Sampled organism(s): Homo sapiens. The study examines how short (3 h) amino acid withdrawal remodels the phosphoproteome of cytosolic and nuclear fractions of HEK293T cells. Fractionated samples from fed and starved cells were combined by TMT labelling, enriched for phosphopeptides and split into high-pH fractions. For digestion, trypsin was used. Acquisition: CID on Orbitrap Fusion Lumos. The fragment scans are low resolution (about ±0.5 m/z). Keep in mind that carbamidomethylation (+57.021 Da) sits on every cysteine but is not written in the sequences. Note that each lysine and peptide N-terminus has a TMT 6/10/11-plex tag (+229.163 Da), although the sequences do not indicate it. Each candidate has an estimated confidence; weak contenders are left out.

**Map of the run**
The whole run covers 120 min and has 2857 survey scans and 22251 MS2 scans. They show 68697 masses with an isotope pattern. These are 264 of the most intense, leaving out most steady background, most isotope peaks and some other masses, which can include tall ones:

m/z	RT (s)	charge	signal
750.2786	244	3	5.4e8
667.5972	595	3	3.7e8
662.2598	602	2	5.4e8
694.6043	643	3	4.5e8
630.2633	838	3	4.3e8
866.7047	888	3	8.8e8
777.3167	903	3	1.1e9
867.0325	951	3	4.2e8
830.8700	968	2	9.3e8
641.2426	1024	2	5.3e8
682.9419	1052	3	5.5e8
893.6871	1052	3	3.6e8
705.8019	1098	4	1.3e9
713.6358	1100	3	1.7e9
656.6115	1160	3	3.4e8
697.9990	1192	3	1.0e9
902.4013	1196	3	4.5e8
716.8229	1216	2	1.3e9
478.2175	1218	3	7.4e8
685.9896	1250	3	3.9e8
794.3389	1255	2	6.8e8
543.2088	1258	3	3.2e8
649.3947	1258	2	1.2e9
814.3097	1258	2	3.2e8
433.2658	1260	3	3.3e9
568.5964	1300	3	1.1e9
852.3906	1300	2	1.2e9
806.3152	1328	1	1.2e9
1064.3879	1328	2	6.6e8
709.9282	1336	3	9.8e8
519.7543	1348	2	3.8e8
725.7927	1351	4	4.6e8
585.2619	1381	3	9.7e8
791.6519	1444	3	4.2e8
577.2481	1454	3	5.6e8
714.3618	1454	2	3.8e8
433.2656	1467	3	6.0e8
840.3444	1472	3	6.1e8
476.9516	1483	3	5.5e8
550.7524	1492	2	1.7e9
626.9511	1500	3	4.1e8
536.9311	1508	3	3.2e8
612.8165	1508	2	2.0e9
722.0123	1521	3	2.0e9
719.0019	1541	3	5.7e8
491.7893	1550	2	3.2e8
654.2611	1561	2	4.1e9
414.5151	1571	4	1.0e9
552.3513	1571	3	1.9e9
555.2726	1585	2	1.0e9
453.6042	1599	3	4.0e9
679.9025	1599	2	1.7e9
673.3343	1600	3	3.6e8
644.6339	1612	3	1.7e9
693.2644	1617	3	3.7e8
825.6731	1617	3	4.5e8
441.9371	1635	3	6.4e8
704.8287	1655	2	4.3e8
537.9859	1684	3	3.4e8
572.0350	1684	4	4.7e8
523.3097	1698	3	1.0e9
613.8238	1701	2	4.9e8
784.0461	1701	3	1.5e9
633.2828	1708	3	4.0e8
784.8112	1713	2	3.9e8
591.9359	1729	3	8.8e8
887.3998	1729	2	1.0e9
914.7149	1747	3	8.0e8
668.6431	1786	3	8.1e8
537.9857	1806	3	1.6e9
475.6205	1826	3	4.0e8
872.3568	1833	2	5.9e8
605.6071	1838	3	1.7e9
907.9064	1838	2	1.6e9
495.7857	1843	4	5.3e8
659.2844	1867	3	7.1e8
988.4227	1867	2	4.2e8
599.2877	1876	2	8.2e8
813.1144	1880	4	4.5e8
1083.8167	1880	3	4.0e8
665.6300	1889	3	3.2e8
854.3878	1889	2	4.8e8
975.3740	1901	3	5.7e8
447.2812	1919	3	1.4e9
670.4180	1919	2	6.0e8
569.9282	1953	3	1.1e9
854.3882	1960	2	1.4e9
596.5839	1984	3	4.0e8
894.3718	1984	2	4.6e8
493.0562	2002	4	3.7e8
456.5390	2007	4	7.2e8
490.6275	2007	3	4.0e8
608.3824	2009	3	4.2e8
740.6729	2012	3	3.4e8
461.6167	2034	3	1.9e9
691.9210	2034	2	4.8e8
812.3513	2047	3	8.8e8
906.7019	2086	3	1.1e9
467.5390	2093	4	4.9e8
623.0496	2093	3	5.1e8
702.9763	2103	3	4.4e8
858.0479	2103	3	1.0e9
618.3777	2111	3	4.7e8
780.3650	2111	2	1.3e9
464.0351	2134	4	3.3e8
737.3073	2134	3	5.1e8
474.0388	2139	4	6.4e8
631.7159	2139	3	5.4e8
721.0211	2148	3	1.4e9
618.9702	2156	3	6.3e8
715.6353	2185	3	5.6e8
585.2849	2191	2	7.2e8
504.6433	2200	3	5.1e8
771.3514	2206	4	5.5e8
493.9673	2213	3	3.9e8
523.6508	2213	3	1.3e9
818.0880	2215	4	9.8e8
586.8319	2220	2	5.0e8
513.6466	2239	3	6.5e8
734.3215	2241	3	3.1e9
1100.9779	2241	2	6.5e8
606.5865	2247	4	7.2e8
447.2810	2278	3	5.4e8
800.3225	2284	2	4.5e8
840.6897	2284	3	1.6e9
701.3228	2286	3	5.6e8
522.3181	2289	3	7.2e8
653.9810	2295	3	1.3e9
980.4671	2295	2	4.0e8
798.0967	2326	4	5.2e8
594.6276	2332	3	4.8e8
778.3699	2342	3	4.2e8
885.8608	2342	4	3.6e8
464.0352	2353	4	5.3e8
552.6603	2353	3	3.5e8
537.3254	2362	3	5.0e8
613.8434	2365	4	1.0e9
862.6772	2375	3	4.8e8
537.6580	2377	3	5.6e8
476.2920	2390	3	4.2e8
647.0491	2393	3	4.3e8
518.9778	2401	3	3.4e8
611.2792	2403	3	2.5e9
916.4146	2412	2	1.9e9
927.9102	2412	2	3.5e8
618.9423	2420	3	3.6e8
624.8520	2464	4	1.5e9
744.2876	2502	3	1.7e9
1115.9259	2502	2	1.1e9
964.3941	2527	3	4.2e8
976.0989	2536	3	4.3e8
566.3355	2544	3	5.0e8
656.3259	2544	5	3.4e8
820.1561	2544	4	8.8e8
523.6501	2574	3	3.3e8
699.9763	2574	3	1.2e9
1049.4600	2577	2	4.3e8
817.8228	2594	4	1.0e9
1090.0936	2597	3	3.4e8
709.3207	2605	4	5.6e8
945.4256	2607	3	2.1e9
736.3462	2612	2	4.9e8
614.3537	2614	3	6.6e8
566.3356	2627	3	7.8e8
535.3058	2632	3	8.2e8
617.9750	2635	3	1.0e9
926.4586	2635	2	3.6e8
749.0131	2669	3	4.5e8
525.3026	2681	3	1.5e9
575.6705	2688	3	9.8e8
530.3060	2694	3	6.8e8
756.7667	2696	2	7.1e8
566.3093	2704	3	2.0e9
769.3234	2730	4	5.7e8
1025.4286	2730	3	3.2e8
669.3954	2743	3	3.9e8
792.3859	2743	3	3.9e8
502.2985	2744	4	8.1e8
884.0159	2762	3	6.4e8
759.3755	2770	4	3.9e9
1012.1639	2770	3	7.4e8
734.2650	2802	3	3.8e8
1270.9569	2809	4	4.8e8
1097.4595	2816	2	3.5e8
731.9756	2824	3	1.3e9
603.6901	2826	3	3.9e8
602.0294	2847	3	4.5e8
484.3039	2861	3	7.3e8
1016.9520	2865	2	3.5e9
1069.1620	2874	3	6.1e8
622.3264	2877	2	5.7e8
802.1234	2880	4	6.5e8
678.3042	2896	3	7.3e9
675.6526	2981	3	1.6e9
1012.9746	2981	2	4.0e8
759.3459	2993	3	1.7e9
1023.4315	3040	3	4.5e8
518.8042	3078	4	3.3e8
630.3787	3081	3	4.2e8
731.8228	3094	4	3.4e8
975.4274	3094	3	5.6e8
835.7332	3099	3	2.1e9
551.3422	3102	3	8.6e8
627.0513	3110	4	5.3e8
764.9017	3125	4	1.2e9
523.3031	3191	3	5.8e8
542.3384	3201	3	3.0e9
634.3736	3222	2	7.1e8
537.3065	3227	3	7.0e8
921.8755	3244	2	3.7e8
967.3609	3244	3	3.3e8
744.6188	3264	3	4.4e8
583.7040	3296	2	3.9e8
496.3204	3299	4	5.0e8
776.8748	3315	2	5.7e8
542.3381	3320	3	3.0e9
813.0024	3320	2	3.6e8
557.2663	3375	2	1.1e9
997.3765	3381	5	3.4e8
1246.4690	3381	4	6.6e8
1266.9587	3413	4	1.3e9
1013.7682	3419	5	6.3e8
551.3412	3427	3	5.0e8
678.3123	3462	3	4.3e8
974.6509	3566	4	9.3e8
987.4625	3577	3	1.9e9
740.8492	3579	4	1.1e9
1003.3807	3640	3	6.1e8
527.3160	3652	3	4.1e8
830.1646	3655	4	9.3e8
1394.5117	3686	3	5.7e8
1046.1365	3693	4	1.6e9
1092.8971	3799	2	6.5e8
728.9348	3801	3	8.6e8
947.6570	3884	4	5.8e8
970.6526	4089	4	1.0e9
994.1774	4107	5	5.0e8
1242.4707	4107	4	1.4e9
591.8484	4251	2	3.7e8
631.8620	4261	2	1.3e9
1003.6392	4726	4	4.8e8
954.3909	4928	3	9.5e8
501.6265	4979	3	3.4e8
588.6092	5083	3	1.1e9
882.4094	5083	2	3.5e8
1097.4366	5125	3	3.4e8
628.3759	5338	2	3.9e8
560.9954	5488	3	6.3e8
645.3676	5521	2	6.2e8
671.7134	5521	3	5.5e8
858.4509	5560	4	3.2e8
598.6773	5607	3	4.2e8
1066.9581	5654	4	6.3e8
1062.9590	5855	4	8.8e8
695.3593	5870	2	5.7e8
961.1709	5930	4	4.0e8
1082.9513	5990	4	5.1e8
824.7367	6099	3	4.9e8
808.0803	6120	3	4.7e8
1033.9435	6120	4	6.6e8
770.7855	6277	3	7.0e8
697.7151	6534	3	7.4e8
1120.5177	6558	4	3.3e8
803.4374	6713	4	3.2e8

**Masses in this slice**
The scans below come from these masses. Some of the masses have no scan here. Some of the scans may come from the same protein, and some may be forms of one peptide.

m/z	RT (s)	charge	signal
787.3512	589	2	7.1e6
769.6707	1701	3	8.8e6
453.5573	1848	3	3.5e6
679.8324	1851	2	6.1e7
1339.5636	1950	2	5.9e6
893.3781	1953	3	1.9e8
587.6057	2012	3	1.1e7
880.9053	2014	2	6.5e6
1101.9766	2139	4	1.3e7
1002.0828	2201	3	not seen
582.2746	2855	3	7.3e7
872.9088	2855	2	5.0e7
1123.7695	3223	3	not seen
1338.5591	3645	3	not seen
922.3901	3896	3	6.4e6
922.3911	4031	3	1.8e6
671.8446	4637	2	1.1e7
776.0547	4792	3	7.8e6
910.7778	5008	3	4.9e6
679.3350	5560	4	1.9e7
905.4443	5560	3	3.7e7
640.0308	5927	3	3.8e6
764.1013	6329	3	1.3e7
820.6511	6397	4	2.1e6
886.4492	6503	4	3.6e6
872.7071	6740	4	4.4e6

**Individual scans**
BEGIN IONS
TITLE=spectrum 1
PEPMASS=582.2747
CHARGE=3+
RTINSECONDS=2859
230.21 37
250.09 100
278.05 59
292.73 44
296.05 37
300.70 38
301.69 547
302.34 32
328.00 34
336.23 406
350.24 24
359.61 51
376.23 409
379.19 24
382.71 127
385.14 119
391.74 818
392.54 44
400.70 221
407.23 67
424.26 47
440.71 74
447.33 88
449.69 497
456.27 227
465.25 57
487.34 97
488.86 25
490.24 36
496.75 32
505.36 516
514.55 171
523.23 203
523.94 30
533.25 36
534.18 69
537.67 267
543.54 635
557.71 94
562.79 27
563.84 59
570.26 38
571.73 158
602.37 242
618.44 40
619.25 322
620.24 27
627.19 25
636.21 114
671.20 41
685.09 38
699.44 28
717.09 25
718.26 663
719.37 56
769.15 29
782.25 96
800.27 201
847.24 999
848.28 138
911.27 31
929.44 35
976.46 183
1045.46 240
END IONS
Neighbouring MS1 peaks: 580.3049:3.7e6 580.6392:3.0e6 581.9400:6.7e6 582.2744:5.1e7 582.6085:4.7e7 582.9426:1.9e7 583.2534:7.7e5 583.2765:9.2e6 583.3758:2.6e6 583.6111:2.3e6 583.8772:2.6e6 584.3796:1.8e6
Likeliest peptide: EMEVEES(+79.97)PEK (prob. 99%)
From: Formin-binding protein 4 (FNBP4, Q8N3X1)
Annotated peaks: 847.24 = b5 | 718.26 = b4 | 301.69 = y3++ | 505.36 = y2 | 449.69 = y5++ | 376.23 = y1 | 336.23 = y4-H3PO4++ | 619.25 = b3 | 602.37 = y3 | 1045.46 = b7-H3PO4 | 400.70 = y5-H3PO4++ | 523.23 = b7-H3PO4++ | 800.27 = y5-H3PO4 | 976.46 = b6 | 514.55 = y6++ or y7-H3PO4++ | 571.73 = b8-H3PO4++ | 848.28 = b5 isotope | 385.14 = y4++ | 636.21 = b9-H3PO4++ | 487.34 = y2-H2O | 465.25 = y6-H3PO4++ | 719.37 = b4 isotope | 424.26 = b5++ | 490.24 = b2 | 929.44 = y6-H3PO4 | 620.24 = b3 isotope | 488.86 = b6++

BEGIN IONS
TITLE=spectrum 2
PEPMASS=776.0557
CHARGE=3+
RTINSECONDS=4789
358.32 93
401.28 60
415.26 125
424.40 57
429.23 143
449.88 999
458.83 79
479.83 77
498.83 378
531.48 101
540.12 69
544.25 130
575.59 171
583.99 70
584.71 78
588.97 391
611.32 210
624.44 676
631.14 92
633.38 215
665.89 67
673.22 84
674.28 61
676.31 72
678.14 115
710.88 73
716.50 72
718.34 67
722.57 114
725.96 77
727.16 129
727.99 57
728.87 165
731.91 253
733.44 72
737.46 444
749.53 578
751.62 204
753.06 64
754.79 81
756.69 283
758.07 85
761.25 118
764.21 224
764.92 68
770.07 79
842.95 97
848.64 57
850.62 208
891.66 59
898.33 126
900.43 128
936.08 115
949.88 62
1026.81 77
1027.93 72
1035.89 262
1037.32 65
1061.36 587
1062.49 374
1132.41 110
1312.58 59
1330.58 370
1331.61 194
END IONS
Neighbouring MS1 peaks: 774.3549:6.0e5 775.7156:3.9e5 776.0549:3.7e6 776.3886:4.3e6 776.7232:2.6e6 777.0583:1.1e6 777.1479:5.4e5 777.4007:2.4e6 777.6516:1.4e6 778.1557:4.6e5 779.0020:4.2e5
Likeliest peptide: QAPFRS(+79.97)PTAPSVFSPTGNR (prob. 99%)
From: Negative elongation factor A (NELFA, Q9H3P2)
Annotated peaks: 449.88 = b6-H3PO4++ | 624.44 = b9-H2O++ or y18-H3PO4+++ | 1061.36 = y10 | 749.53 = y14++ | 498.83 = b6++ | 1062.49 = y10 isotope | 1330.58 = y13 | 633.38 = b9++ or y17+++ | 1331.61 = y13 isotope | 429.23 = b2 | 544.25 = y5 | 900.43 = y17-H3PO4++ | 898.33 = b6-H3PO4 | 415.26 = b5++ | 761.25 = y7-NH3 | 936.08 = y18-H3PO4++ | 1132.41 = y11 | 531.48 = y10++ | 842.95 = b14-H3PO4++ | 358.32 = b1 | 631.14 = y6 | 770.07 = prec-H2O+++ | 584.71 = b9-H3PO4++ | 725.96 = b12-H3PO4++ | 676.31 = b11-H3PO4++ | 665.89 = y13++ | 401.28 = a2 | 891.66 = b15-H3PO4++ | 1312.58 = y13-H2O | 848.64 = b13++

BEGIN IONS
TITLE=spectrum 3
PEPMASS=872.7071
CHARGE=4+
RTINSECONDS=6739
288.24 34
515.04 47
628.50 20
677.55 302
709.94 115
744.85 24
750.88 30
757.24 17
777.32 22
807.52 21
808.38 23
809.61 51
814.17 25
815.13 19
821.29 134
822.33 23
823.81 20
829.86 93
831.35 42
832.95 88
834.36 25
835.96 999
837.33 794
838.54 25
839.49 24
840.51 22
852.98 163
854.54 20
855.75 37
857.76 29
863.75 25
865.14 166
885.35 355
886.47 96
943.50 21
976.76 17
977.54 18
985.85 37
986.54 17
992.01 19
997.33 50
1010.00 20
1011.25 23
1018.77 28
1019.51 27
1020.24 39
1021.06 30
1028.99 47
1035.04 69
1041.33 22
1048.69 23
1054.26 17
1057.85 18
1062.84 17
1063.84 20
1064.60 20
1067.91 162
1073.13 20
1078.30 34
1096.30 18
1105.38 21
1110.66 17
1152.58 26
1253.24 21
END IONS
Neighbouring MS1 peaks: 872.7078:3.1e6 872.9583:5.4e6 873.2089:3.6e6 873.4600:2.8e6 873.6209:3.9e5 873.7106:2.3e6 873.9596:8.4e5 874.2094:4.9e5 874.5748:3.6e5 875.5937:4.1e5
Likeliest peptide: VLTLSERPLDFLDLERPPTT(+79.97)PQNEEIR (prob. 55%); alternatively VLTLSERPLDFLDLERPPT(+79.97)TPQNEEIR (prob. 45%)
The peaks do not settle the modification site.
From: Mitochondrial fission factor (MFF, Q9GZY8)
Annotated peaks, taking the likeliest candidate: 835.96 = b20-H3PO4+++ | 885.35 = y7 | 677.55 = b10++ | 865.14 = b13++ | 1067.91 = y17++ or b25+++ | 709.94 = b16+++ | 886.47 = y7 isotope | 515.04 = b7++ | 288.24 = y2 | 1253.24 = b20-H3PO4++ | 807.52 = b12++ | 854.54 = b6-H2O

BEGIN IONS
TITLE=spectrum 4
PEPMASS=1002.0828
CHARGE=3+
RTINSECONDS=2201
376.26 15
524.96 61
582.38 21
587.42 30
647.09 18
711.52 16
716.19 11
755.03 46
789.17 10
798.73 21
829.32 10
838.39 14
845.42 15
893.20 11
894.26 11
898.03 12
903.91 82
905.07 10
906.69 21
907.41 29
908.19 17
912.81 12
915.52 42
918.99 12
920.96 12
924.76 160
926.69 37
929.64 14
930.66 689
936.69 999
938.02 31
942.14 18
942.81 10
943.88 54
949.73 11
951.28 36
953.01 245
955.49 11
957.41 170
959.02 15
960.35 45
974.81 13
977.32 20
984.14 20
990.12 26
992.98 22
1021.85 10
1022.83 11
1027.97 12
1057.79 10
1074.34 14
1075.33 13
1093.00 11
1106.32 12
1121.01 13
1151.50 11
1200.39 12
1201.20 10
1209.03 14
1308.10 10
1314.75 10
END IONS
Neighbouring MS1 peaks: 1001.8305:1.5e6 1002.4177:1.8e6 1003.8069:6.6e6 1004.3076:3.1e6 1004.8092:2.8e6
Likeliest peptide: ELDEEDNSS(+79.97)S(+79.97)SEEDRESTAQK picked at isotope +1 (prob. 30%); alternatively ELDEEDNS(+79.97)SS(+79.97)SEEDRESTAQK picked at isotope +1 (prob. 30%); alternatively ELDEEDNSS(+79.97)SS(+79.97)EEDRESTAQK picked at isotope +1 (prob. 10%); alternatively ELDEEDNS(+79.97)S(+79.97)SSEEDRESTAQK picked at isotope +1 (prob. 10%)
The peaks do not settle the modification site.
From: Formin-binding protein 4 (FNBP4, Q8N3X1), if the peptide is right
Annotated peaks, taking the likeliest candidate: 524.96 = y7++ | 755.03 = y11++ | 960.35 = b6 | 587.42 = b3

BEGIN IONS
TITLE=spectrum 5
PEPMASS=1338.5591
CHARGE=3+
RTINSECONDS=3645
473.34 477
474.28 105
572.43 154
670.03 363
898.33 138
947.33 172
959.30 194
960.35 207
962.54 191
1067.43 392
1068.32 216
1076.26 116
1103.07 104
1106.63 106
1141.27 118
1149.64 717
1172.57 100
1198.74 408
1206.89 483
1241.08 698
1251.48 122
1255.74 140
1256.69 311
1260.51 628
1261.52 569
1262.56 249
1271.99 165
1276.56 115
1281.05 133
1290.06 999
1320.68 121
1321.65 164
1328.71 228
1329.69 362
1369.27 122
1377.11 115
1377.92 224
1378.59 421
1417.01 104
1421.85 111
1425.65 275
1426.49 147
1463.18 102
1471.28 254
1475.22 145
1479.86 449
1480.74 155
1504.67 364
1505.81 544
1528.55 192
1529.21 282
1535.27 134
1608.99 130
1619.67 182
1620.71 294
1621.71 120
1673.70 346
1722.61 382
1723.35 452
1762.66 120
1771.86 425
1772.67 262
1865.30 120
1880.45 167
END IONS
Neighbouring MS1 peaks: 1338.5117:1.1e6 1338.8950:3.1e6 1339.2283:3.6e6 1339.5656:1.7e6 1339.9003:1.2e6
Likeliest peptide: GPPTQELDRDS(+79.97)EEEEEEDDEDGEDEEEVPK (prob. 80%); alternatively GPPT(+79.97)QELDRDSEEEEEEDDEDGEDEEEVPK (prob. 10%)
The peaks do not settle the modification site.
From: Genetic suppressor element 1 (GSE1, Q14687)
Annotated peaks, taking the likeliest candidate: 1260.51 = y9 | 1261.52 = y9 isotope | 1505.81 = b11 | 1206.89 = b19-H3PO4++ | 473.34 = y2 | 1067.43 = b8 | 1722.61 = b28-H3PO4++ | 1504.67 = y11 | 670.03 = b10++ | 1328.71 = b21-H3PO4++ | 1377.92 = b21++ | 1068.32 = b8 isotope | 959.30 = y6 | 1528.55 = b24++ | 962.54 = b15-H3PO4++ | 1619.67 = y12 | 947.33 = b14++ | 1321.65 = b10-NH3 | 572.43 = y3 | 1255.74 = b19++ | 898.33 = b14-H3PO4++ | 1762.66 = b28-NH3++ or b28-H2O++ | 1076.26 = b16++ | 1421.85 = b23-H3PO4++ | 474.28 = y2 isotope

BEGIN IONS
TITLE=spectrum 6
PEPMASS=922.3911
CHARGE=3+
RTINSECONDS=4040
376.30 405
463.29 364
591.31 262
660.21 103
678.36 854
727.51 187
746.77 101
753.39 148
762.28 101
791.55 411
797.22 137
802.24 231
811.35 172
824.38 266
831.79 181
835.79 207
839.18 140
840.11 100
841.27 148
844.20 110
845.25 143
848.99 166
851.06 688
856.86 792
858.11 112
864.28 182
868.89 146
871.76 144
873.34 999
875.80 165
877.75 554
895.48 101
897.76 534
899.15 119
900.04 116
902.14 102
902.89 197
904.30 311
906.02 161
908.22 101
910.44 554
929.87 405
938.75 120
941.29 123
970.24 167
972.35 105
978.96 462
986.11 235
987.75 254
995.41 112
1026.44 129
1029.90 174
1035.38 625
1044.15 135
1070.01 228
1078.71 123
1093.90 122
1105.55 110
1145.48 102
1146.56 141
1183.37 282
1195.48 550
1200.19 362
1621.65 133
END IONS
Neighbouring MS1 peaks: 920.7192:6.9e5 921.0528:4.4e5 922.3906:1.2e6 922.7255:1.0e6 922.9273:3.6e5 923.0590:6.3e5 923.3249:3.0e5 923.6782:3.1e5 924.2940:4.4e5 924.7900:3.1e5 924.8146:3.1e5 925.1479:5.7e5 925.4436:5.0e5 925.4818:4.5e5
Likeliest peptide: NS(+79.97)ADDEELT(+79.97)NDS(+79.97)LTLSQSK (prob. 85%); alternatively NS(+79.97)ADDEELT(+79.97)NDSLT(+79.97)LSQSK (prob. 10%); alternatively NS(+79.97)ADDEELTNDS(+79.97)LT(+79.97)LSQSK (prob. 5%)
The peaks do not settle the modification site.
From: PHD finger protein 14 (PHF14, O94880)
Annotated peaks, taking the likeliest candidate: 678.36 = y4 | 1035.38 = y15++ or b15-H2O++ | 1195.48 = b18++ | 978.96 = b14-H2O++ | 791.55 = y5 | 376.30 = y1 | 463.29 = y2 | 1183.37 = b8 | 591.31 = y3 | 986.11 = y15-H3PO4++ | 831.79 = b12-H3PO4++ | 871.76 = b12-H2O++ | 1146.56 = b18-H3PO4++ | 797.22 = b11++ | 941.29 = b6 | 938.75 = b14-H3PO4++ | 995.41 = b15-H3PO4++ | 972.35 = b7-H3PO4

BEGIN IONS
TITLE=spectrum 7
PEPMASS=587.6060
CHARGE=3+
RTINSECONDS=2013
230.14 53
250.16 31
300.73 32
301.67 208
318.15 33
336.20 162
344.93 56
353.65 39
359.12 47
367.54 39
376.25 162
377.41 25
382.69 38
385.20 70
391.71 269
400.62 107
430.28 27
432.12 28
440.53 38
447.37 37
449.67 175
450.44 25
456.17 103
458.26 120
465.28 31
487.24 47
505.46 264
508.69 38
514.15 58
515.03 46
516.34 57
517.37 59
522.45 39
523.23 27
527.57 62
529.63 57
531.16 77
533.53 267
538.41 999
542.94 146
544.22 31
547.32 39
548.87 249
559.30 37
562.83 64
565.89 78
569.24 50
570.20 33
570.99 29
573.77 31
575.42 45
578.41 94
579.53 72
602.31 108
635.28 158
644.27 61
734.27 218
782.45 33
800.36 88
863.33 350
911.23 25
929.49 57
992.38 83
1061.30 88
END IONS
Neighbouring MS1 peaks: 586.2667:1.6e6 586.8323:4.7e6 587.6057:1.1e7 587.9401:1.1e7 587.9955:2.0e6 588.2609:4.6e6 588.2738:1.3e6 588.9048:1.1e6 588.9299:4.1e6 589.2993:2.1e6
Against scan 1, the neutral mass is about 15.99 Da heavier. The peaks in common include scan 1's y1, y3, y3++ and y5++. Moved by the same mass, divided by the ion's charge: scan 1's b3 to 635.28, b4 to 734.27, b5 to 863.33, b5++ to 432.12, b6 to 992.38.
Likeliest peptide: EM(+15.99)EVEES(+79.97)PEK (prob. 99%)
From: Formin-binding protein 4 (FNBP4, Q8N3X1)
Annotated peaks: 863.33 = b5 | 505.46 = y6-H2O++ or y2 | 734.27 = b4 | 301.67 = y3++ | 449.67 = y5++ | 376.25 = y1 | 336.20 = y4-H3PO4++ | 635.28 = b3 | 602.31 = y3 | 400.62 = y5-H3PO4++ | 800.36 = y5-H3PO4 | 992.38 = b6 | 531.16 = b7-H3PO4++ | 644.27 = b9-H3PO4++ | 514.15 = y6++ | 929.49 = y6-H3PO4 | 487.24 = y2-H2O | 359.12 = b1 | 465.28 = y6-H3PO4++ | 432.12 = b5++ | 377.41 = y1 isotope

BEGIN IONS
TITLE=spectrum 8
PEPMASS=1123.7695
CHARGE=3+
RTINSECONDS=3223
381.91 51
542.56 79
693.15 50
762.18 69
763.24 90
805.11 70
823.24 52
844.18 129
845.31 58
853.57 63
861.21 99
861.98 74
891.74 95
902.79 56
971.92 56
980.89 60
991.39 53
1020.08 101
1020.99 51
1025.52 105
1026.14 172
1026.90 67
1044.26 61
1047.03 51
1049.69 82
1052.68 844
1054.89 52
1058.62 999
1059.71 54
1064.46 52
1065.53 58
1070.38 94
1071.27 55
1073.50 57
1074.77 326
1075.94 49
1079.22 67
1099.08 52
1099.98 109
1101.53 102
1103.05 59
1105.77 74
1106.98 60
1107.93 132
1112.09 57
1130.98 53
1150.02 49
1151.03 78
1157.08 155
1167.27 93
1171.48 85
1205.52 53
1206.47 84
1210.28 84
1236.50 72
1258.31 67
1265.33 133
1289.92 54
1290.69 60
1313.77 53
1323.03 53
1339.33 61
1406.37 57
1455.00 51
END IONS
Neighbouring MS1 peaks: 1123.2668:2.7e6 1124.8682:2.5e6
Likeliest peptide: ALEEGDGS(+79.97)VSGSS(+79.97)PRS(+79.97)DIS(+79.97)QPASQDGMR (prob. 45%); alternatively ALEEGDGSVS(+79.97)GSS(+79.97)PRS(+79.97)DIS(+79.97)QPASQDGMR (prob. 10%); alternatively ALEEGDGS(+79.97)VSGS(+79.97)SPRS(+79.97)DIS(+79.97)QPASQDGMR (prob. 5%)
The peaks do not settle the modification site.
From: Formin-binding protein 4 (FNBP4, Q8N3X1), if the peptide is right
Annotated peaks, taking the likeliest candidate: 1058.62 = y18++ or b18-H3PO4++ | 1052.68 = y19-H3PO4++ | 1107.93 = b18++ | 844.18 = b6 or y8-NH3 | 1101.53 = y19++ | 861.21 = y8 | 1167.27 = b9 | 1171.48 = y11-H3PO4 | 1206.47 = b20-H3PO4++ | 1049.69 = y18-NH3++ or y18-H2O++ | 805.11 = y14-H3PO4++ | 980.89 = y17-H3PO4++ | 902.79 = y15++ | 1289.92 = b22-H3PO4++ | 1455.00 = b25-H3PO4++ | 693.15 = y6

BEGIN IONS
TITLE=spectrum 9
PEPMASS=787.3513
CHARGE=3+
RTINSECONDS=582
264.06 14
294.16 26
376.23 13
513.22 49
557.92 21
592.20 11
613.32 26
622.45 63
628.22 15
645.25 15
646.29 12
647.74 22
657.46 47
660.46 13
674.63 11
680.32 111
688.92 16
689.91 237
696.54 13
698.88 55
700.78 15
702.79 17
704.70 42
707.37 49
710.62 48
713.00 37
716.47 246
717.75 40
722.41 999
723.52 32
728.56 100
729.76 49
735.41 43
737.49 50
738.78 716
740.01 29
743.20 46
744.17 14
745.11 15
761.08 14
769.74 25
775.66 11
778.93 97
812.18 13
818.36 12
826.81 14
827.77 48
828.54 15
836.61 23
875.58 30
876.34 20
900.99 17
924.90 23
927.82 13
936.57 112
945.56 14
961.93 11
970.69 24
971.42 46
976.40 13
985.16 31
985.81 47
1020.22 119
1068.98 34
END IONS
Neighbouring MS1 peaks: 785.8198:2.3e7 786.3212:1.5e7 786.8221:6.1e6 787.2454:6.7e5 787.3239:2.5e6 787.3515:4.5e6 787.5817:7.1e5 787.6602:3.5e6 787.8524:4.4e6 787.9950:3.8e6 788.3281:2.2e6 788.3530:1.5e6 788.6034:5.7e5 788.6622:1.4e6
Likeliest peptide: unknown

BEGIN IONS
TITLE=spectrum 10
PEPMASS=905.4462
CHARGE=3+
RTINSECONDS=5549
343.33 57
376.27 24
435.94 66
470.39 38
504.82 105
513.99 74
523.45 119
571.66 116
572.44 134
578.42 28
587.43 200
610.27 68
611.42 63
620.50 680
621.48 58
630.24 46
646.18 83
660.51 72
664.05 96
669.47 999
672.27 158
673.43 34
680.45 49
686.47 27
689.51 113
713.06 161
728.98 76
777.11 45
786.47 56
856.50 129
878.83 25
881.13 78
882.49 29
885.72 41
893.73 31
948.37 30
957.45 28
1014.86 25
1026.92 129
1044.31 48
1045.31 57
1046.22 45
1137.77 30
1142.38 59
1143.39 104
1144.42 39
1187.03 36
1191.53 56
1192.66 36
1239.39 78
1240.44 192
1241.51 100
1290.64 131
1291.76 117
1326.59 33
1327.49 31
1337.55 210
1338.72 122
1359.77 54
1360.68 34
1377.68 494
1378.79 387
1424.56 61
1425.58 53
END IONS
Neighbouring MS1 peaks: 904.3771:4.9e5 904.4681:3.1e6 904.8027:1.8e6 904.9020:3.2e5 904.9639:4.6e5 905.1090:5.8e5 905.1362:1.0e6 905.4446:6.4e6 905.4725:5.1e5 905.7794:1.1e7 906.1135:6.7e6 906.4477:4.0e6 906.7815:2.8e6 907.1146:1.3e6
Likeliest peptide: IPMTPTSSFVSPPPPTAS(+79.97)PHSNR (prob. 95%)
From: Interferon regulatory factor 2-binding protein 2 (IRF2BP2, Q7Z5L9)
Annotated peaks: 669.47 = y12++ | 620.50 = y12-H3PO4++ or y11++ | 1377.68 = b11 | 1378.79 = b11 isotope | 1337.55 = y12 | 1240.44 = y11 | 713.06 = y13++ | 672.27 = b4 | 572.44 = y10++ | 1290.64 = b10 | 1338.72 = y12 isotope | 1291.76 = b10 isotope | 689.51 = b11++ | 1143.39 = y10 | 1241.51 = y11 isotope | 664.05 = y13-H3PO4++ | 610.27 = y5 | 1424.56 = y13 | 343.33 = b1 | 786.47 = b13++ | 1191.53 = b9 | 680.45 = b11-H2O++ | 777.11 = y6 | 1144.42 = y10 isotope | 1192.66 = b9 isotope | 673.43 = b4 isotope | 1326.59 = y13-H3PO4 | 1327.49 = y13-H3PO4 isotope | 948.37 = y9-H3PO4 | 957.45 = b7

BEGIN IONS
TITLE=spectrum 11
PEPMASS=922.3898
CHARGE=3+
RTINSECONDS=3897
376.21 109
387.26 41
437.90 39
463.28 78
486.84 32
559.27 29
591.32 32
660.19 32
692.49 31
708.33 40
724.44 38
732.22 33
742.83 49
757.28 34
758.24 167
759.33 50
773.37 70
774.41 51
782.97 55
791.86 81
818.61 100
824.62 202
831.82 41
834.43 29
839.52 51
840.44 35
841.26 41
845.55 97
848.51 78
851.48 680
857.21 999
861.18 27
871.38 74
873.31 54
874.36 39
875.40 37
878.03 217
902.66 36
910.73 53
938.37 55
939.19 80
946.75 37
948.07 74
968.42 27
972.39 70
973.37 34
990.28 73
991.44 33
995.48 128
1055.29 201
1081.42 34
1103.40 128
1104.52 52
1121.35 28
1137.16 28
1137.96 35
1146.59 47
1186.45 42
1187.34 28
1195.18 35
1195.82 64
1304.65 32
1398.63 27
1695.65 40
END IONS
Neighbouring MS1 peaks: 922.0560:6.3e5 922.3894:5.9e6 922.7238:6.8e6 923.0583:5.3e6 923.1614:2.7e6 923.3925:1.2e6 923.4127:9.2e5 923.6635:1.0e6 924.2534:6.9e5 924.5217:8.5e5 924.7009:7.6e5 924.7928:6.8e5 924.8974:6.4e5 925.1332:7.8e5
Same precursor as scan 6, but 2 min earlier. A modification may sit on another residue here, which would move the fragments between the two sites. The peaks in common include scan 6's y1, y2 and y3.
Likeliest peptide: NSADDEELT(+79.97)NDS(+79.97)LTLS(+79.97)QSK (prob. 90%)
From: PHD finger protein 14 (PHF14, O94880)
Annotated peaks: 758.24 = y4 | 1103.40 = b8 | 995.48 = b15-H2O++ | 376.21 = y1 | 791.86 = b12-H3PO4++ | 939.19 = b14-H2O++ or b14-NH3++ | 463.28 = y2 | 848.51 = b13-H3PO4++ | 871.38 = y5 | 990.28 = b7 | 972.39 = y6 | 773.37 = y5-H3PO4 | 782.97 = y11-H3PO4++ | 1104.52 = b8 isotope | 839.52 = y12-H3PO4++ | 759.33 = y4 isotope | 1146.59 = b18-H3PO4++ | 387.26 = y5-H3PO4++ | 1695.65 = b13-H3PO4 | 708.33 = b11-H3PO4++ | 437.90 = y6-H3PO4++ | 757.28 = b11++ | 732.22 = b5 | 991.44 = b7 isotope | 591.32 = y3 | 692.49 = y10-H3PO4++ | 861.18 = b6 | 968.42 = y14-H3PO4++

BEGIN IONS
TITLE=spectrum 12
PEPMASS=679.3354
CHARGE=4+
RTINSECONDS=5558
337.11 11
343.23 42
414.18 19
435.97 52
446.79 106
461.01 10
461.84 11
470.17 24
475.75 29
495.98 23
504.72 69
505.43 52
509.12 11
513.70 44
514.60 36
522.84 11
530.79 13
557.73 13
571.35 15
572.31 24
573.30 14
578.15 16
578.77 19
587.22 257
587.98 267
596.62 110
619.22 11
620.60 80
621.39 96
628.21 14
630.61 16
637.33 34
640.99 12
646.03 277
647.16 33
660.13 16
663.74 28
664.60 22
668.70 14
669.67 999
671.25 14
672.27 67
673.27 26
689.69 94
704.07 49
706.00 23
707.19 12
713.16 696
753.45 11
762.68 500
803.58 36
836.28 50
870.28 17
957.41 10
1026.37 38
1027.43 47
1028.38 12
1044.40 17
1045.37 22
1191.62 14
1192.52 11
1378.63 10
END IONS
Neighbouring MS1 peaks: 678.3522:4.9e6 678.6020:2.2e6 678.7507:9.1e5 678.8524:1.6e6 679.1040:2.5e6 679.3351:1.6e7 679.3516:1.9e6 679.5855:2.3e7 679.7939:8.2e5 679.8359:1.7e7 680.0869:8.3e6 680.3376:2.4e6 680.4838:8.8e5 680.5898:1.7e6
The same neutral mass as scan 10, in a different charge state and at about the same time. The peaks in common include scan 10's b1, b4, b11++, y12++ and y13++.
Likeliest peptide: IPMTPTSSFVSPPPPTAS(+79.97)PHSNR (prob. 70%); alternatively IPMTPTSSFVSPPPPTASPHS(+79.97)NR (prob. 20%)
The peaks do not settle the modification site.
From: Interferon regulatory factor 2-binding protein 2 (IRF2BP2, Q7Z5L9)
Annotated peaks, taking the likeliest candidate: 669.67 = y12++ | 713.16 = y13++ | 762.68 = y14++ | 646.03 = b10++ | 596.62 = b9++ | 446.79 = y12+++ | 689.69 = b11++ | 620.60 = y12-H3PO4++ or y11++ | 672.27 = b4 | 343.23 = b1 | 663.74 = y13-H3PO4++ | 673.27 = b4 isotope | 1045.37 = y10-H3PO4

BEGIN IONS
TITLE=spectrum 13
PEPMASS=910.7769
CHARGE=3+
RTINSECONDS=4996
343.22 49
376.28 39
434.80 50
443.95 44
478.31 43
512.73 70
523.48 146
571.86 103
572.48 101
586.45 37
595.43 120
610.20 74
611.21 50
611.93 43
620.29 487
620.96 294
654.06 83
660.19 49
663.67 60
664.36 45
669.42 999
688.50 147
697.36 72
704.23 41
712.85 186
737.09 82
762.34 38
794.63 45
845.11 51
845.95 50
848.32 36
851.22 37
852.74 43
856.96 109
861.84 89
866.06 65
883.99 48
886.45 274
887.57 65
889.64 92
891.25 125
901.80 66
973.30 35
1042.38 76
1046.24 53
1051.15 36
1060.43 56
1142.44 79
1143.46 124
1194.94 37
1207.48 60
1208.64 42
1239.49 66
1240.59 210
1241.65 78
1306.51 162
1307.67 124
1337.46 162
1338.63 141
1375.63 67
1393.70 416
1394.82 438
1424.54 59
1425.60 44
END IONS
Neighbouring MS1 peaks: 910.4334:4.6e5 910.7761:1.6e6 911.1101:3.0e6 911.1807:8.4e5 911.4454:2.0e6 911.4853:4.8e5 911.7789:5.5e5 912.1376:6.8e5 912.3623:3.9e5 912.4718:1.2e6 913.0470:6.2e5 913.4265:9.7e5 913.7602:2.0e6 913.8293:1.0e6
Compared with scan 10, this peptide measures about 15.99 Da heavier. The peaks in common include that scan's y5, y10, y10++, y11, y12, y12++, y13 and y13++. Shifted by that mass, divided by the ion's charge: scan 10's b9 to 1207.48, b10 to 1306.51, b11 to 1393.70, b11++ to 697.36, b13++ to 794.63.
Likeliest peptide: IPM(+15.99)TPTSSFVSPPPPTAS(+79.97)PHSNR (prob. 95%)
From: Interferon regulatory factor 2-binding protein 2 (IRF2BP2, Q7Z5L9)
Annotated peaks: 669.42 = y12++ | 1394.82 = b11 isotope | 1393.70 = b11 | 620.96 = y11++ | 886.45 = b6 | 1240.59 = y11 | 712.85 = y13++ | 1306.51 = b10 | 1337.46 = y12 | 688.50 = b4 or b11-H2O++ | 1338.63 = y12 isotope | 891.25 = b15++ | 1307.67 = b10 isotope | 1143.46 = y10 | 571.86 = y11-H3PO4++ | 572.48 = y10++ | 654.06 = b10++ | 737.09 = b12-H2O++ | 1241.65 = y11 isotope | 610.20 = y5 | 697.36 = b11++ | 887.57 = b6 isotope | 1207.48 = b9 | 1424.54 = y13 | 343.22 = b1 | 794.63 = b13++ | 1208.64 = b9 isotope | 376.28 = y3 | 762.34 = y14++ | 848.32 = y7

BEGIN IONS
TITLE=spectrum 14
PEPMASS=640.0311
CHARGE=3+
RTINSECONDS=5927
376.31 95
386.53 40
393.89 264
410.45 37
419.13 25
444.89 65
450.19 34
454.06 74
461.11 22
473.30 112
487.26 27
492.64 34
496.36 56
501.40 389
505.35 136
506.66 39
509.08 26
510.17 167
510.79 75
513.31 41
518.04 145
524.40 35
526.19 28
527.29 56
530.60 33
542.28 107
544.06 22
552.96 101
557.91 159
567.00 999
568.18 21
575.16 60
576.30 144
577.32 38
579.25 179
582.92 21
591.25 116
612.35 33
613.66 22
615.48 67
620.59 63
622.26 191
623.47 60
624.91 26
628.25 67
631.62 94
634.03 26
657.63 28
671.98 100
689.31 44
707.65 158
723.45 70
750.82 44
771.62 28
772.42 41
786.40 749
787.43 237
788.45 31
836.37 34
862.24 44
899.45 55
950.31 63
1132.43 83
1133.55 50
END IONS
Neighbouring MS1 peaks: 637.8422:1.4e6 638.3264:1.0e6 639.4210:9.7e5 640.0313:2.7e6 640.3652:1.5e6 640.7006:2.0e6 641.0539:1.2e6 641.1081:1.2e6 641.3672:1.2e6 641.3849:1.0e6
Likeliest peptide: SLT(+79.97)AHSLLPLAEK (prob. 65%); alternatively SLTAHS(+79.97)LLPLAEK (prob. 25%); alternatively S(+79.97)LTAHSLLPLAEK (prob. 5%)
The peaks do not settle the modification site.
From: Ras GTPase-activating-like protein IQGAP3 (IQGAP3, Q86VI3)
Annotated peaks, taking the likeliest candidate: 567.00 = b8++ | 786.40 = y5 | 501.40 = b7-H2O++ | 393.89 = y5++ | 787.43 = y5 isotope | 510.17 = b7++ | 557.91 = b8-H2O++ | 707.65 = b11++ | 518.04 = b8-H3PO4++ | 576.30 = y3 | 505.35 = y2 | 671.98 = b10++ | 376.31 = y1 | 1132.43 = b8 | 615.48 = b9++ | 899.45 = y6 | 1133.55 = b8 isotope | 689.31 = y4 | 513.31 = b3-H3PO4 | 577.32 = y3 isotope | 487.26 = y2-H2O

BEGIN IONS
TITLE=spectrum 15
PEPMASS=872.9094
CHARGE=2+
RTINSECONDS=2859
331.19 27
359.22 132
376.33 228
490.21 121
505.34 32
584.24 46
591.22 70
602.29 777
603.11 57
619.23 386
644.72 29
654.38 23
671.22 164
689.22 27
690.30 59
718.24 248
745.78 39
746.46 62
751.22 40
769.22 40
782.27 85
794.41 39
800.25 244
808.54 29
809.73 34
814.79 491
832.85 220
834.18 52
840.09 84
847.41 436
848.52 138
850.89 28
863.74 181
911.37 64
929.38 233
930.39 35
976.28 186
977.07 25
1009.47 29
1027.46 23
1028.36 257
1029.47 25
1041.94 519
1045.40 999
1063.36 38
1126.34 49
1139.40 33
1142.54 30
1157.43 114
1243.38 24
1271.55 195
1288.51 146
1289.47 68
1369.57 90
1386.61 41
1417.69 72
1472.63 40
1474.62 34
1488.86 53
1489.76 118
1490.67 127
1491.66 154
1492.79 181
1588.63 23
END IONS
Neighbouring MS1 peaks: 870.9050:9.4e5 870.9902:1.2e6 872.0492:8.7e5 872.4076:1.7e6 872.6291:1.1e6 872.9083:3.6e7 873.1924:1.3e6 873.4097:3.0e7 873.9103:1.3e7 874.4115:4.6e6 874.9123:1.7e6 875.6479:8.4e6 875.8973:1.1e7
The same neutral mass as scan 1, in a different charge state and at about the same time. Shared peaks include scan 1's b2, b3, b4, b5, b6, y1, y2 and y3.
Likeliest peptide: EMEVEES(+79.97)PEK (prob. 99%)
From: Formin-binding protein 4 (FNBP4, Q8N3X1)
Annotated peaks: 1045.40 = b7-H3PO4 | 602.29 = y3 | 847.41 = b5 | 619.23 = b3 | 1028.36 = y7-H3PO4 | 718.24 = b4 | 800.25 = y5-H3PO4 | 929.38 = y6-H3PO4 | 376.33 = y1 | 1271.55 = b9-H3PO4 | 976.28 = b6 | 863.74 = prec-H2O++ | 671.22 = y4-H3PO4 | 1288.51 = y9-H3PO4 | 848.52 = b5 isotope | 359.22 = b1 | 490.21 = b2 | 1157.43 = y8-H3PO4 | 1369.57 = b9 | 591.22 = a3 | 1289.47 = y9-H3PO4 isotope | 690.30 = a4 | 603.11 = y3 isotope | 584.24 = y3-H2O | 1386.61 = y9 | 769.22 = y4 | 751.22 = y4-H2O | 930.39 = y6-H3PO4 isotope | 505.34 = y2 | 1142.54 = b8-H3PO4 | 644.72 = y9-H3PO4++ | 1009.47 = y6-H2O | 331.19 = a1 | 1029.47 = y7-H3PO4 isotope | 1027.46 = y6

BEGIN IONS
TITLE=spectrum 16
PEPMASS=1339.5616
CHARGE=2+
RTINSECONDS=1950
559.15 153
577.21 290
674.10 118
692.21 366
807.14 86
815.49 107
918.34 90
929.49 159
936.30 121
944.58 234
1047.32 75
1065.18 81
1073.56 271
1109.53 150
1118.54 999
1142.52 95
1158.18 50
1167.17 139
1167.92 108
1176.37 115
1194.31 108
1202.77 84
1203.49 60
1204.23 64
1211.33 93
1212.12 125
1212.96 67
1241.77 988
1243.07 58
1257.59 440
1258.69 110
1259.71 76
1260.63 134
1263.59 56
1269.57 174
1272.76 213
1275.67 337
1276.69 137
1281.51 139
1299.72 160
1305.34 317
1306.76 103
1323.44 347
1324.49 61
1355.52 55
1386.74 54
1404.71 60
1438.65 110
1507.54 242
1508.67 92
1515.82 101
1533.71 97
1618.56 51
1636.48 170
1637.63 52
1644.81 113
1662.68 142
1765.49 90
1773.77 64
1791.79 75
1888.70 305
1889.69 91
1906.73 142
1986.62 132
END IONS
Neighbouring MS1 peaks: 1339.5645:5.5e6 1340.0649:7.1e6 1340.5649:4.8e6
Likeliest peptide: DIKEES(+79.97)DEEEEDDEESGR (prob. 90%); alternatively DIKEESDEEEEDDEES(+79.97)GR (prob. 5%)
The peaks do not settle the modification site.
From: RNA-binding protein 33 (RBM33, Q96EV2)
Annotated peaks, taking the likeliest candidate: 1118.54 = y17-H3PO4++ | 1257.59 = b7-H3PO4 | 692.21 = y6 | 1323.44 = y11 | 1888.70 = b12-H3PO4 | 577.21 = y5 | 1073.56 = b5 | 1507.54 = y13-H3PO4 | 944.58 = b4 | 1636.48 = y14-H3PO4 | 559.15 = y5-H2O | 936.30 = y8 | 1176.37 = y10-H2O | 1644.81 = b10-H3PO4 | 1258.69 = b7-H3PO4 isotope | 1438.65 = y12 | 1194.31 = y10 | 815.49 = b3 | 1515.82 = b9-H3PO4 | 1142.52 = b6-H3PO4 | 1508.67 = y13-H3PO4 isotope | 1889.69 = b12-H3PO4 isotope | 918.34 = y8-H2O | 1765.49 = y15-H3PO4 | 807.14 = y7 | 1047.32 = y9-H2O | 1773.77 = b11-H3PO4 | 1324.49 = y11 isotope | 1203.49 = b17-H3PO4++ | 1355.52 = b7 | 1386.74 = b8-H3PO4 | 1637.63 = y14-H3PO4 isotope

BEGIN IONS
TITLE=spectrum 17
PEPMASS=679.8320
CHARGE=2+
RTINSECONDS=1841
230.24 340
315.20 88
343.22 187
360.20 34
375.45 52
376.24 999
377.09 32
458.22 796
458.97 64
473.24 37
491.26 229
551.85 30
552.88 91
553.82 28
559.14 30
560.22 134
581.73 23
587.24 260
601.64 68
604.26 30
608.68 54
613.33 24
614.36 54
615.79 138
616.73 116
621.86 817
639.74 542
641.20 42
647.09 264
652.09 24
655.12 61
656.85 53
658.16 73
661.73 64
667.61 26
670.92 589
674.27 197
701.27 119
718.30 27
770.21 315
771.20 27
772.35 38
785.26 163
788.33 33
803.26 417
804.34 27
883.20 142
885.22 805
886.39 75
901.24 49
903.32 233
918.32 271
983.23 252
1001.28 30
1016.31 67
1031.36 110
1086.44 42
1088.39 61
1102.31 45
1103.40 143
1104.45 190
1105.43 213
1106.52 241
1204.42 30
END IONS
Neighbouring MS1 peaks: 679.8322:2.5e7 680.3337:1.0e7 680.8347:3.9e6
Likeliest peptide: IDENS(+79.97)DK (prob. 99%)
From: Formin-binding protein 4 (FNBP4, Q8N3X1)
Annotated peaks: 376.24 = y1 | 458.22 = b2 | 670.92 = prec-H2O++ | 803.26 = y5-H3PO4 | 770.21 = b5-H3PO4 | 918.32 = y6-H3PO4 | 587.24 = b3 | 983.23 = b6 | 491.26 = y2 | 674.27 = y4-H3PO4 | 343.22 = b1 | 560.22 = y3-H3PO4 | 701.27 = b4 | 315.20 = a1 | 658.16 = y3 | 1016.31 = y6 | 641.20 = y3-NH3 | 772.35 = y4 | 473.24 = y2-H2O | 377.09 = y1 isotope | 771.20 = b5-H3PO4 isotope | 804.34 = y5-H3PO4 isotope

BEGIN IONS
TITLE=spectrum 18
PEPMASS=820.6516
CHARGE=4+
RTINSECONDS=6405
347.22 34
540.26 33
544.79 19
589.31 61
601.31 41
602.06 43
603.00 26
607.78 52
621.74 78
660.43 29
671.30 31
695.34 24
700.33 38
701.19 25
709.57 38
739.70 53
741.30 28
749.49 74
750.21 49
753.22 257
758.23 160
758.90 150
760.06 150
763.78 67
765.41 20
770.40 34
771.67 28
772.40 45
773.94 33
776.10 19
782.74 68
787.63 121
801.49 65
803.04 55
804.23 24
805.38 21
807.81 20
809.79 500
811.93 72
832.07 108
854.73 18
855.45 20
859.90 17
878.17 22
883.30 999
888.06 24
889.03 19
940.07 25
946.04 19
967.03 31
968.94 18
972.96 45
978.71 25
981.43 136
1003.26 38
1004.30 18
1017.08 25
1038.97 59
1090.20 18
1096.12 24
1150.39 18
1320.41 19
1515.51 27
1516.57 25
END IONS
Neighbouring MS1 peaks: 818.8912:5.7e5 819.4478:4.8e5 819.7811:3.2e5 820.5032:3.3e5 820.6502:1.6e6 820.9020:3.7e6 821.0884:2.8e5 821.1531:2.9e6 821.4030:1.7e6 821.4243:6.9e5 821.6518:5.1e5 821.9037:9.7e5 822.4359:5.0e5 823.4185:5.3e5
Likeliest peptide: KAELMGISTDIFPVDNSDTSS(+79.97)SVDGR (prob. 50%); alternatively KAELMGISTDIFPVDNSDTSSS(+79.97)VDGR (prob. 35%); alternatively KAELMGISTDIFPVDNSDT(+79.97)SSSVDGR (prob. 5%); alternatively KAELMGISTDIFPVDNSDTS(+79.97)SSVDGR (prob. 5%)
The peaks do not settle the modification site.
From: PHD finger protein 14 (PHF14, O94880)
Annotated peaks, taking the likeliest candidate: 883.30 = b12++ | 809.79 = b11++ | 753.22 = b10++ | 758.23 = y14++ | 981.43 = b14++ | 787.63 = b3 | 832.07 = y15++ | 700.33 = y6 | 1003.26 = y9 | 347.22 = y3 | 660.43 = y12++ | 1515.51 = y14 | 1516.57 = y14 isotope | 1004.30 = y9 isotope

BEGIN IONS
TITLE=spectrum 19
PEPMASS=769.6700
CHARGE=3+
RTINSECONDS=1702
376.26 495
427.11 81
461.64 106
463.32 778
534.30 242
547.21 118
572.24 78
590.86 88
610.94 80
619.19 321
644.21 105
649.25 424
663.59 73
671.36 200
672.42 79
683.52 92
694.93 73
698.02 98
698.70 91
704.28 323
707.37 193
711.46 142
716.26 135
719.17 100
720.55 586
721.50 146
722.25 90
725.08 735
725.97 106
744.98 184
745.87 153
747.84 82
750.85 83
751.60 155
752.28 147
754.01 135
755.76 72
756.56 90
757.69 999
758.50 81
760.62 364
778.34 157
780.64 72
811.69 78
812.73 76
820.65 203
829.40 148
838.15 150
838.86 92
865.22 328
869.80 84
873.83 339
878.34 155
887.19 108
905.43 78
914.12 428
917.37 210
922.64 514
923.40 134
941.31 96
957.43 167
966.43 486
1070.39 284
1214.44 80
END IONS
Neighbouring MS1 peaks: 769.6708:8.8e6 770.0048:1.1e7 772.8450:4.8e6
Likeliest peptide: VGDAS(+79.97)DSEGSGNGSEDASK (prob. 90%); alternatively VGDASDS(+79.97)EGSGNGSEDASK (prob. 5%)
The peaks do not settle the modification site.
From: PHD finger protein 14 (PHF14, O94880)
Annotated peaks, taking the likeliest candidate: 463.32 = y2 | 922.64 = b17++ or y7 | 376.26 = y1 | 966.43 = b18++ | 649.25 = y4 | 873.83 = b17-H3PO4++ | 865.22 = y6 | 619.19 = y11++ | 1070.39 = b8 | 534.30 = y3 | 917.37 = b18-H3PO4++ | 957.43 = b18-H2O++ | 778.34 = y5 | 878.34 = b16-H2O++ | 716.26 = b14-H3PO4++ | 547.21 = y9++ | 644.21 = b12-H3PO4++ | 941.31 = b7 | 722.25 = b13++ or b5-NH3 | 590.86 = y10++ | 1214.44 = b10 | 572.24 = b4 | 905.43 = y7-NH3 | 780.64 = b15-H3PO4++

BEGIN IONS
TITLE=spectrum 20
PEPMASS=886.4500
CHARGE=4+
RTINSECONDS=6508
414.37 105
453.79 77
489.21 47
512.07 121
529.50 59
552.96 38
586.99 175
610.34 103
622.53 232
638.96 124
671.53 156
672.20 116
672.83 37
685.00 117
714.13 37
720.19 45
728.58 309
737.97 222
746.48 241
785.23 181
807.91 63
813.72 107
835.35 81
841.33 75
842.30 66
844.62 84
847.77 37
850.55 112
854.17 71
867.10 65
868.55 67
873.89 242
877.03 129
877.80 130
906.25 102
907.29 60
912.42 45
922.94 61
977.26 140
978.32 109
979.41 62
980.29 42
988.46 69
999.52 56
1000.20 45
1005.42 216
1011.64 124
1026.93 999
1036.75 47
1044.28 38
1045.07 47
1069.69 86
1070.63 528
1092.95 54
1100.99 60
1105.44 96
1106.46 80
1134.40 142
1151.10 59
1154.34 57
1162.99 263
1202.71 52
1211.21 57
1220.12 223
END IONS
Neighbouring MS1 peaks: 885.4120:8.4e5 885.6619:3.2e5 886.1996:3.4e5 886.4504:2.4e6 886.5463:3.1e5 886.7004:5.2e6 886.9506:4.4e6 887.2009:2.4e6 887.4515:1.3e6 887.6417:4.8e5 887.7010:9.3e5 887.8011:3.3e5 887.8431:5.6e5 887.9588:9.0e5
Likeliest peptide: TT(+79.97)PPEAAQNGQSPMAALILVADNAGGSHASK (prob. 75%); alternatively T(+79.97)TPPEAAQNGQSPMAALILVADNAGGSHASK (prob. 25%)
The peaks do not settle the modification site.
From: Interferon regulatory factor 2-binding protein 2 (IRF2BP2, Q7Z5L9)
Annotated peaks, taking the likeliest candidate: 1026.93 = y19++ | 728.58 = y13++ | 1162.99 = y22++ | 622.53 = y11++ | 1220.12 = y23++ | 586.99 = y10++ | 671.53 = y4 or y12++ | 1134.40 = y21++ | 977.26 = b7 | 877.03 = y16++ | 512.07 = b2 | 978.32 = b7 isotope | 610.34 = b9++ | 906.25 = b6 | 1105.44 = b8 | 835.35 = b5 | 1106.46 = b8 isotope | 841.33 = y15++ | 907.29 = b6 isotope | 1100.99 = b19++ | 912.42 = y17++

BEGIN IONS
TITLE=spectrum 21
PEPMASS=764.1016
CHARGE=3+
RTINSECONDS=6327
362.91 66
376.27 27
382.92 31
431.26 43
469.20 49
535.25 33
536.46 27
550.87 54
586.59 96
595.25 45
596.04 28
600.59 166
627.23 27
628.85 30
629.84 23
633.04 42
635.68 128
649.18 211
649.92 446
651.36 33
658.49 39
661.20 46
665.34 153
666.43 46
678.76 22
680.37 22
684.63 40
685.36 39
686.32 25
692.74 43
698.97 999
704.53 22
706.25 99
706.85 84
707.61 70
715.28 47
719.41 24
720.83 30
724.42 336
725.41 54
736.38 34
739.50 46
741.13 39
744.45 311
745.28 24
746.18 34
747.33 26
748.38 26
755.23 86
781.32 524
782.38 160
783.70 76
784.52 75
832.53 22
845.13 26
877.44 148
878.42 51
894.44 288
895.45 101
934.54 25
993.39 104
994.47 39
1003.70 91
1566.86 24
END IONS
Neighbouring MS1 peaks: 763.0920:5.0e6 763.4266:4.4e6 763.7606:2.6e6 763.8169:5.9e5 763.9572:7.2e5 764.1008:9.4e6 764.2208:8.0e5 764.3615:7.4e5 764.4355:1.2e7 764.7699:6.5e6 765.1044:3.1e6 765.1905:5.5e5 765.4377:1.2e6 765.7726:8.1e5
Likeliest peptide: APAPVVLGS(+79.97)PVVLGPPVGQAR (prob. 99%)
From: Zinc finger protein 574 (ZNF574, Q6ZN55)
Annotated peaks: 698.97 = b12++ | 781.32 = y8 | 724.42 = y7 | 894.44 = y9 | 649.18 = b11++ | 600.59 = b11-H3PO4++ | 782.38 = y8 isotope | 665.34 = b5 | 877.44 = b7 or y9-NH3 | 993.39 = y10 | 895.45 = y9 isotope | 706.85 = b13-H3PO4++ | 550.87 = b10-H3PO4++ | 725.41 = y7 isotope | 469.20 = b3 | 666.43 = b5 isotope | 595.25 = y12++ | 431.26 = y4 | 658.49 = y14-H3PO4++ | 994.47 = y10 isotope | 736.38 = a6 | 627.23 = y6 | 934.54 = b8 | 1566.86 = b14 | 678.76 = y13++

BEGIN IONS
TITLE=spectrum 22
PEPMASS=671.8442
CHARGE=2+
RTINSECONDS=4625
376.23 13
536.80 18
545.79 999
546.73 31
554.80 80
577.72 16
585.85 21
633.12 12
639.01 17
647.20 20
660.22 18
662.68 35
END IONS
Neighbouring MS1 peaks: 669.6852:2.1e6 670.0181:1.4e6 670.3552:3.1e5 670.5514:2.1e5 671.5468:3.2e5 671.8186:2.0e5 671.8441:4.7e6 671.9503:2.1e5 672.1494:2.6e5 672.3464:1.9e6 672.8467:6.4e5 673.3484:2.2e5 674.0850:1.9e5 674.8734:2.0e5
Likeliest peptide: M(+15.99)PAGS(+79.97)PTK (prob. 45%)
From: Palmitoyltransferase ZDHHC23 (ZDHHC23, Q8IYP9), if the peptide is right
Annotated peaks: nothing assigned

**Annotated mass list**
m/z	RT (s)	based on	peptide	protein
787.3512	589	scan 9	unknown	-
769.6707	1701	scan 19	VGDAS(+79.97)DSEGSGNGSEDASK (site uncertain)	PHF14
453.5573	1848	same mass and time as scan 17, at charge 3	IDENS(+79.97)DK	FNBP4
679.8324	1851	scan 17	IDENS(+79.97)DK	FNBP4
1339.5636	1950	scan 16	DIKEES(+79.97)DEEEEDDEESGR (site uncertain)	RBM33
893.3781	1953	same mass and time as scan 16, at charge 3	DIKEES(+79.97)DEEEEDDEESGR (site uncertain)	RBM33
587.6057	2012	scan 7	EM(+15.99)EVEES(+79.97)PEK	FNBP4
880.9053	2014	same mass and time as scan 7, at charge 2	EM(+15.99)EVEES(+79.97)PEK	FNBP4
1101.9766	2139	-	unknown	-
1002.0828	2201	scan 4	ELDEEDNSS(+79.97)S(+79.97)SEEDRESTAQK picked at isotope +1 (only a guess)	FNBP4, if the peptide is right
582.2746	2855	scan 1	EMEVEES(+79.97)PEK	FNBP4
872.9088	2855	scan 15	EMEVEES(+79.97)PEK	FNBP4
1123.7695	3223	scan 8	ALEEGDGS(+79.97)VSGSS(+79.97)PRS(+79.97)DIS(+79.97)QPASQDGMR (only a guess)	FNBP4, if the peptide is right
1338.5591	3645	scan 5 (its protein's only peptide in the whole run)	GPPTQELDRDS(+79.97)EEEEEEDDEDGEDEEEVPK (site uncertain)	GSE1 (rests on one peptide)
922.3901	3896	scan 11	NSADDEELT(+79.97)NDS(+79.97)LTLS(+79.97)QSK	PHF14
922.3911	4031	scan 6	NS(+79.97)ADDEELT(+79.97)NDS(+79.97)LTLSQSK (site uncertain)	PHF14
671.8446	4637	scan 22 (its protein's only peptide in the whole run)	M(+15.99)PAGS(+79.97)PTK (only a guess)	ZDHHC23, if the peptide is right (rests on one peptide)
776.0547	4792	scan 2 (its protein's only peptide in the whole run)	QAPFRS(+79.97)PTAPSVFSPTGNR	NELFA (rests on one peptide)
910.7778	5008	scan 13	IPM(+15.99)TPTSSFVSPPPPTAS(+79.97)PHSNR	IRF2BP2
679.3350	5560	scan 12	IPMTPTSSFVSPPPPTAS(+79.97)PHSNR (site uncertain)	IRF2BP2
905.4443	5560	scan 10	IPMTPTSSFVSPPPPTAS(+79.97)PHSNR	IRF2BP2
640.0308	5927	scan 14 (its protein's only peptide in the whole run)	SLT(+79.97)AHSLLPLAEK (site uncertain)	IQGAP3 (rests on one peptide)
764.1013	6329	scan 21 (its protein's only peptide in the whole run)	APAPVVLGS(+79.97)PVVLGPPVGQAR	ZNF574 (rests on one peptide)
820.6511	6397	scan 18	KAELMGISTDIFPVDNSDTSS(+79.97)SVDGR (site uncertain)	PHF14
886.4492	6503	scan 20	TT(+79.97)PPEAAQNGQSPMAALILVADNAGGSHASK (site uncertain)	IRF2BP2
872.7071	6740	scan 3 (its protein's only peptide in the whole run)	VLTLSERPLDFLDLERPPTT(+79.97)PQNEEIR (site uncertain)	MFF (rests on one peptide)

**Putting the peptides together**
- Scans 1, 7, 15 and 17: 2 peptides of Formin-binding protein 4 (FNBP4, Q8N3X1). These scans cover residues 495-511 of its 1017 residues. Scans 4 and 8 may belong here too.
- Scans 6, 11, 18 and 19: 3 peptides of PHD finger protein 14 (PHF14, O94880). These scans cover residues 33-51, 279-297 and 582-607 of its 948 residues.
- Scans 10, 12, 13 and 20: 2 peptides of Interferon regulatory factor 2-binding protein 2 (IRF2BP2, Q7Z5L9). These scans cover residues 389-442 of its 587 residues.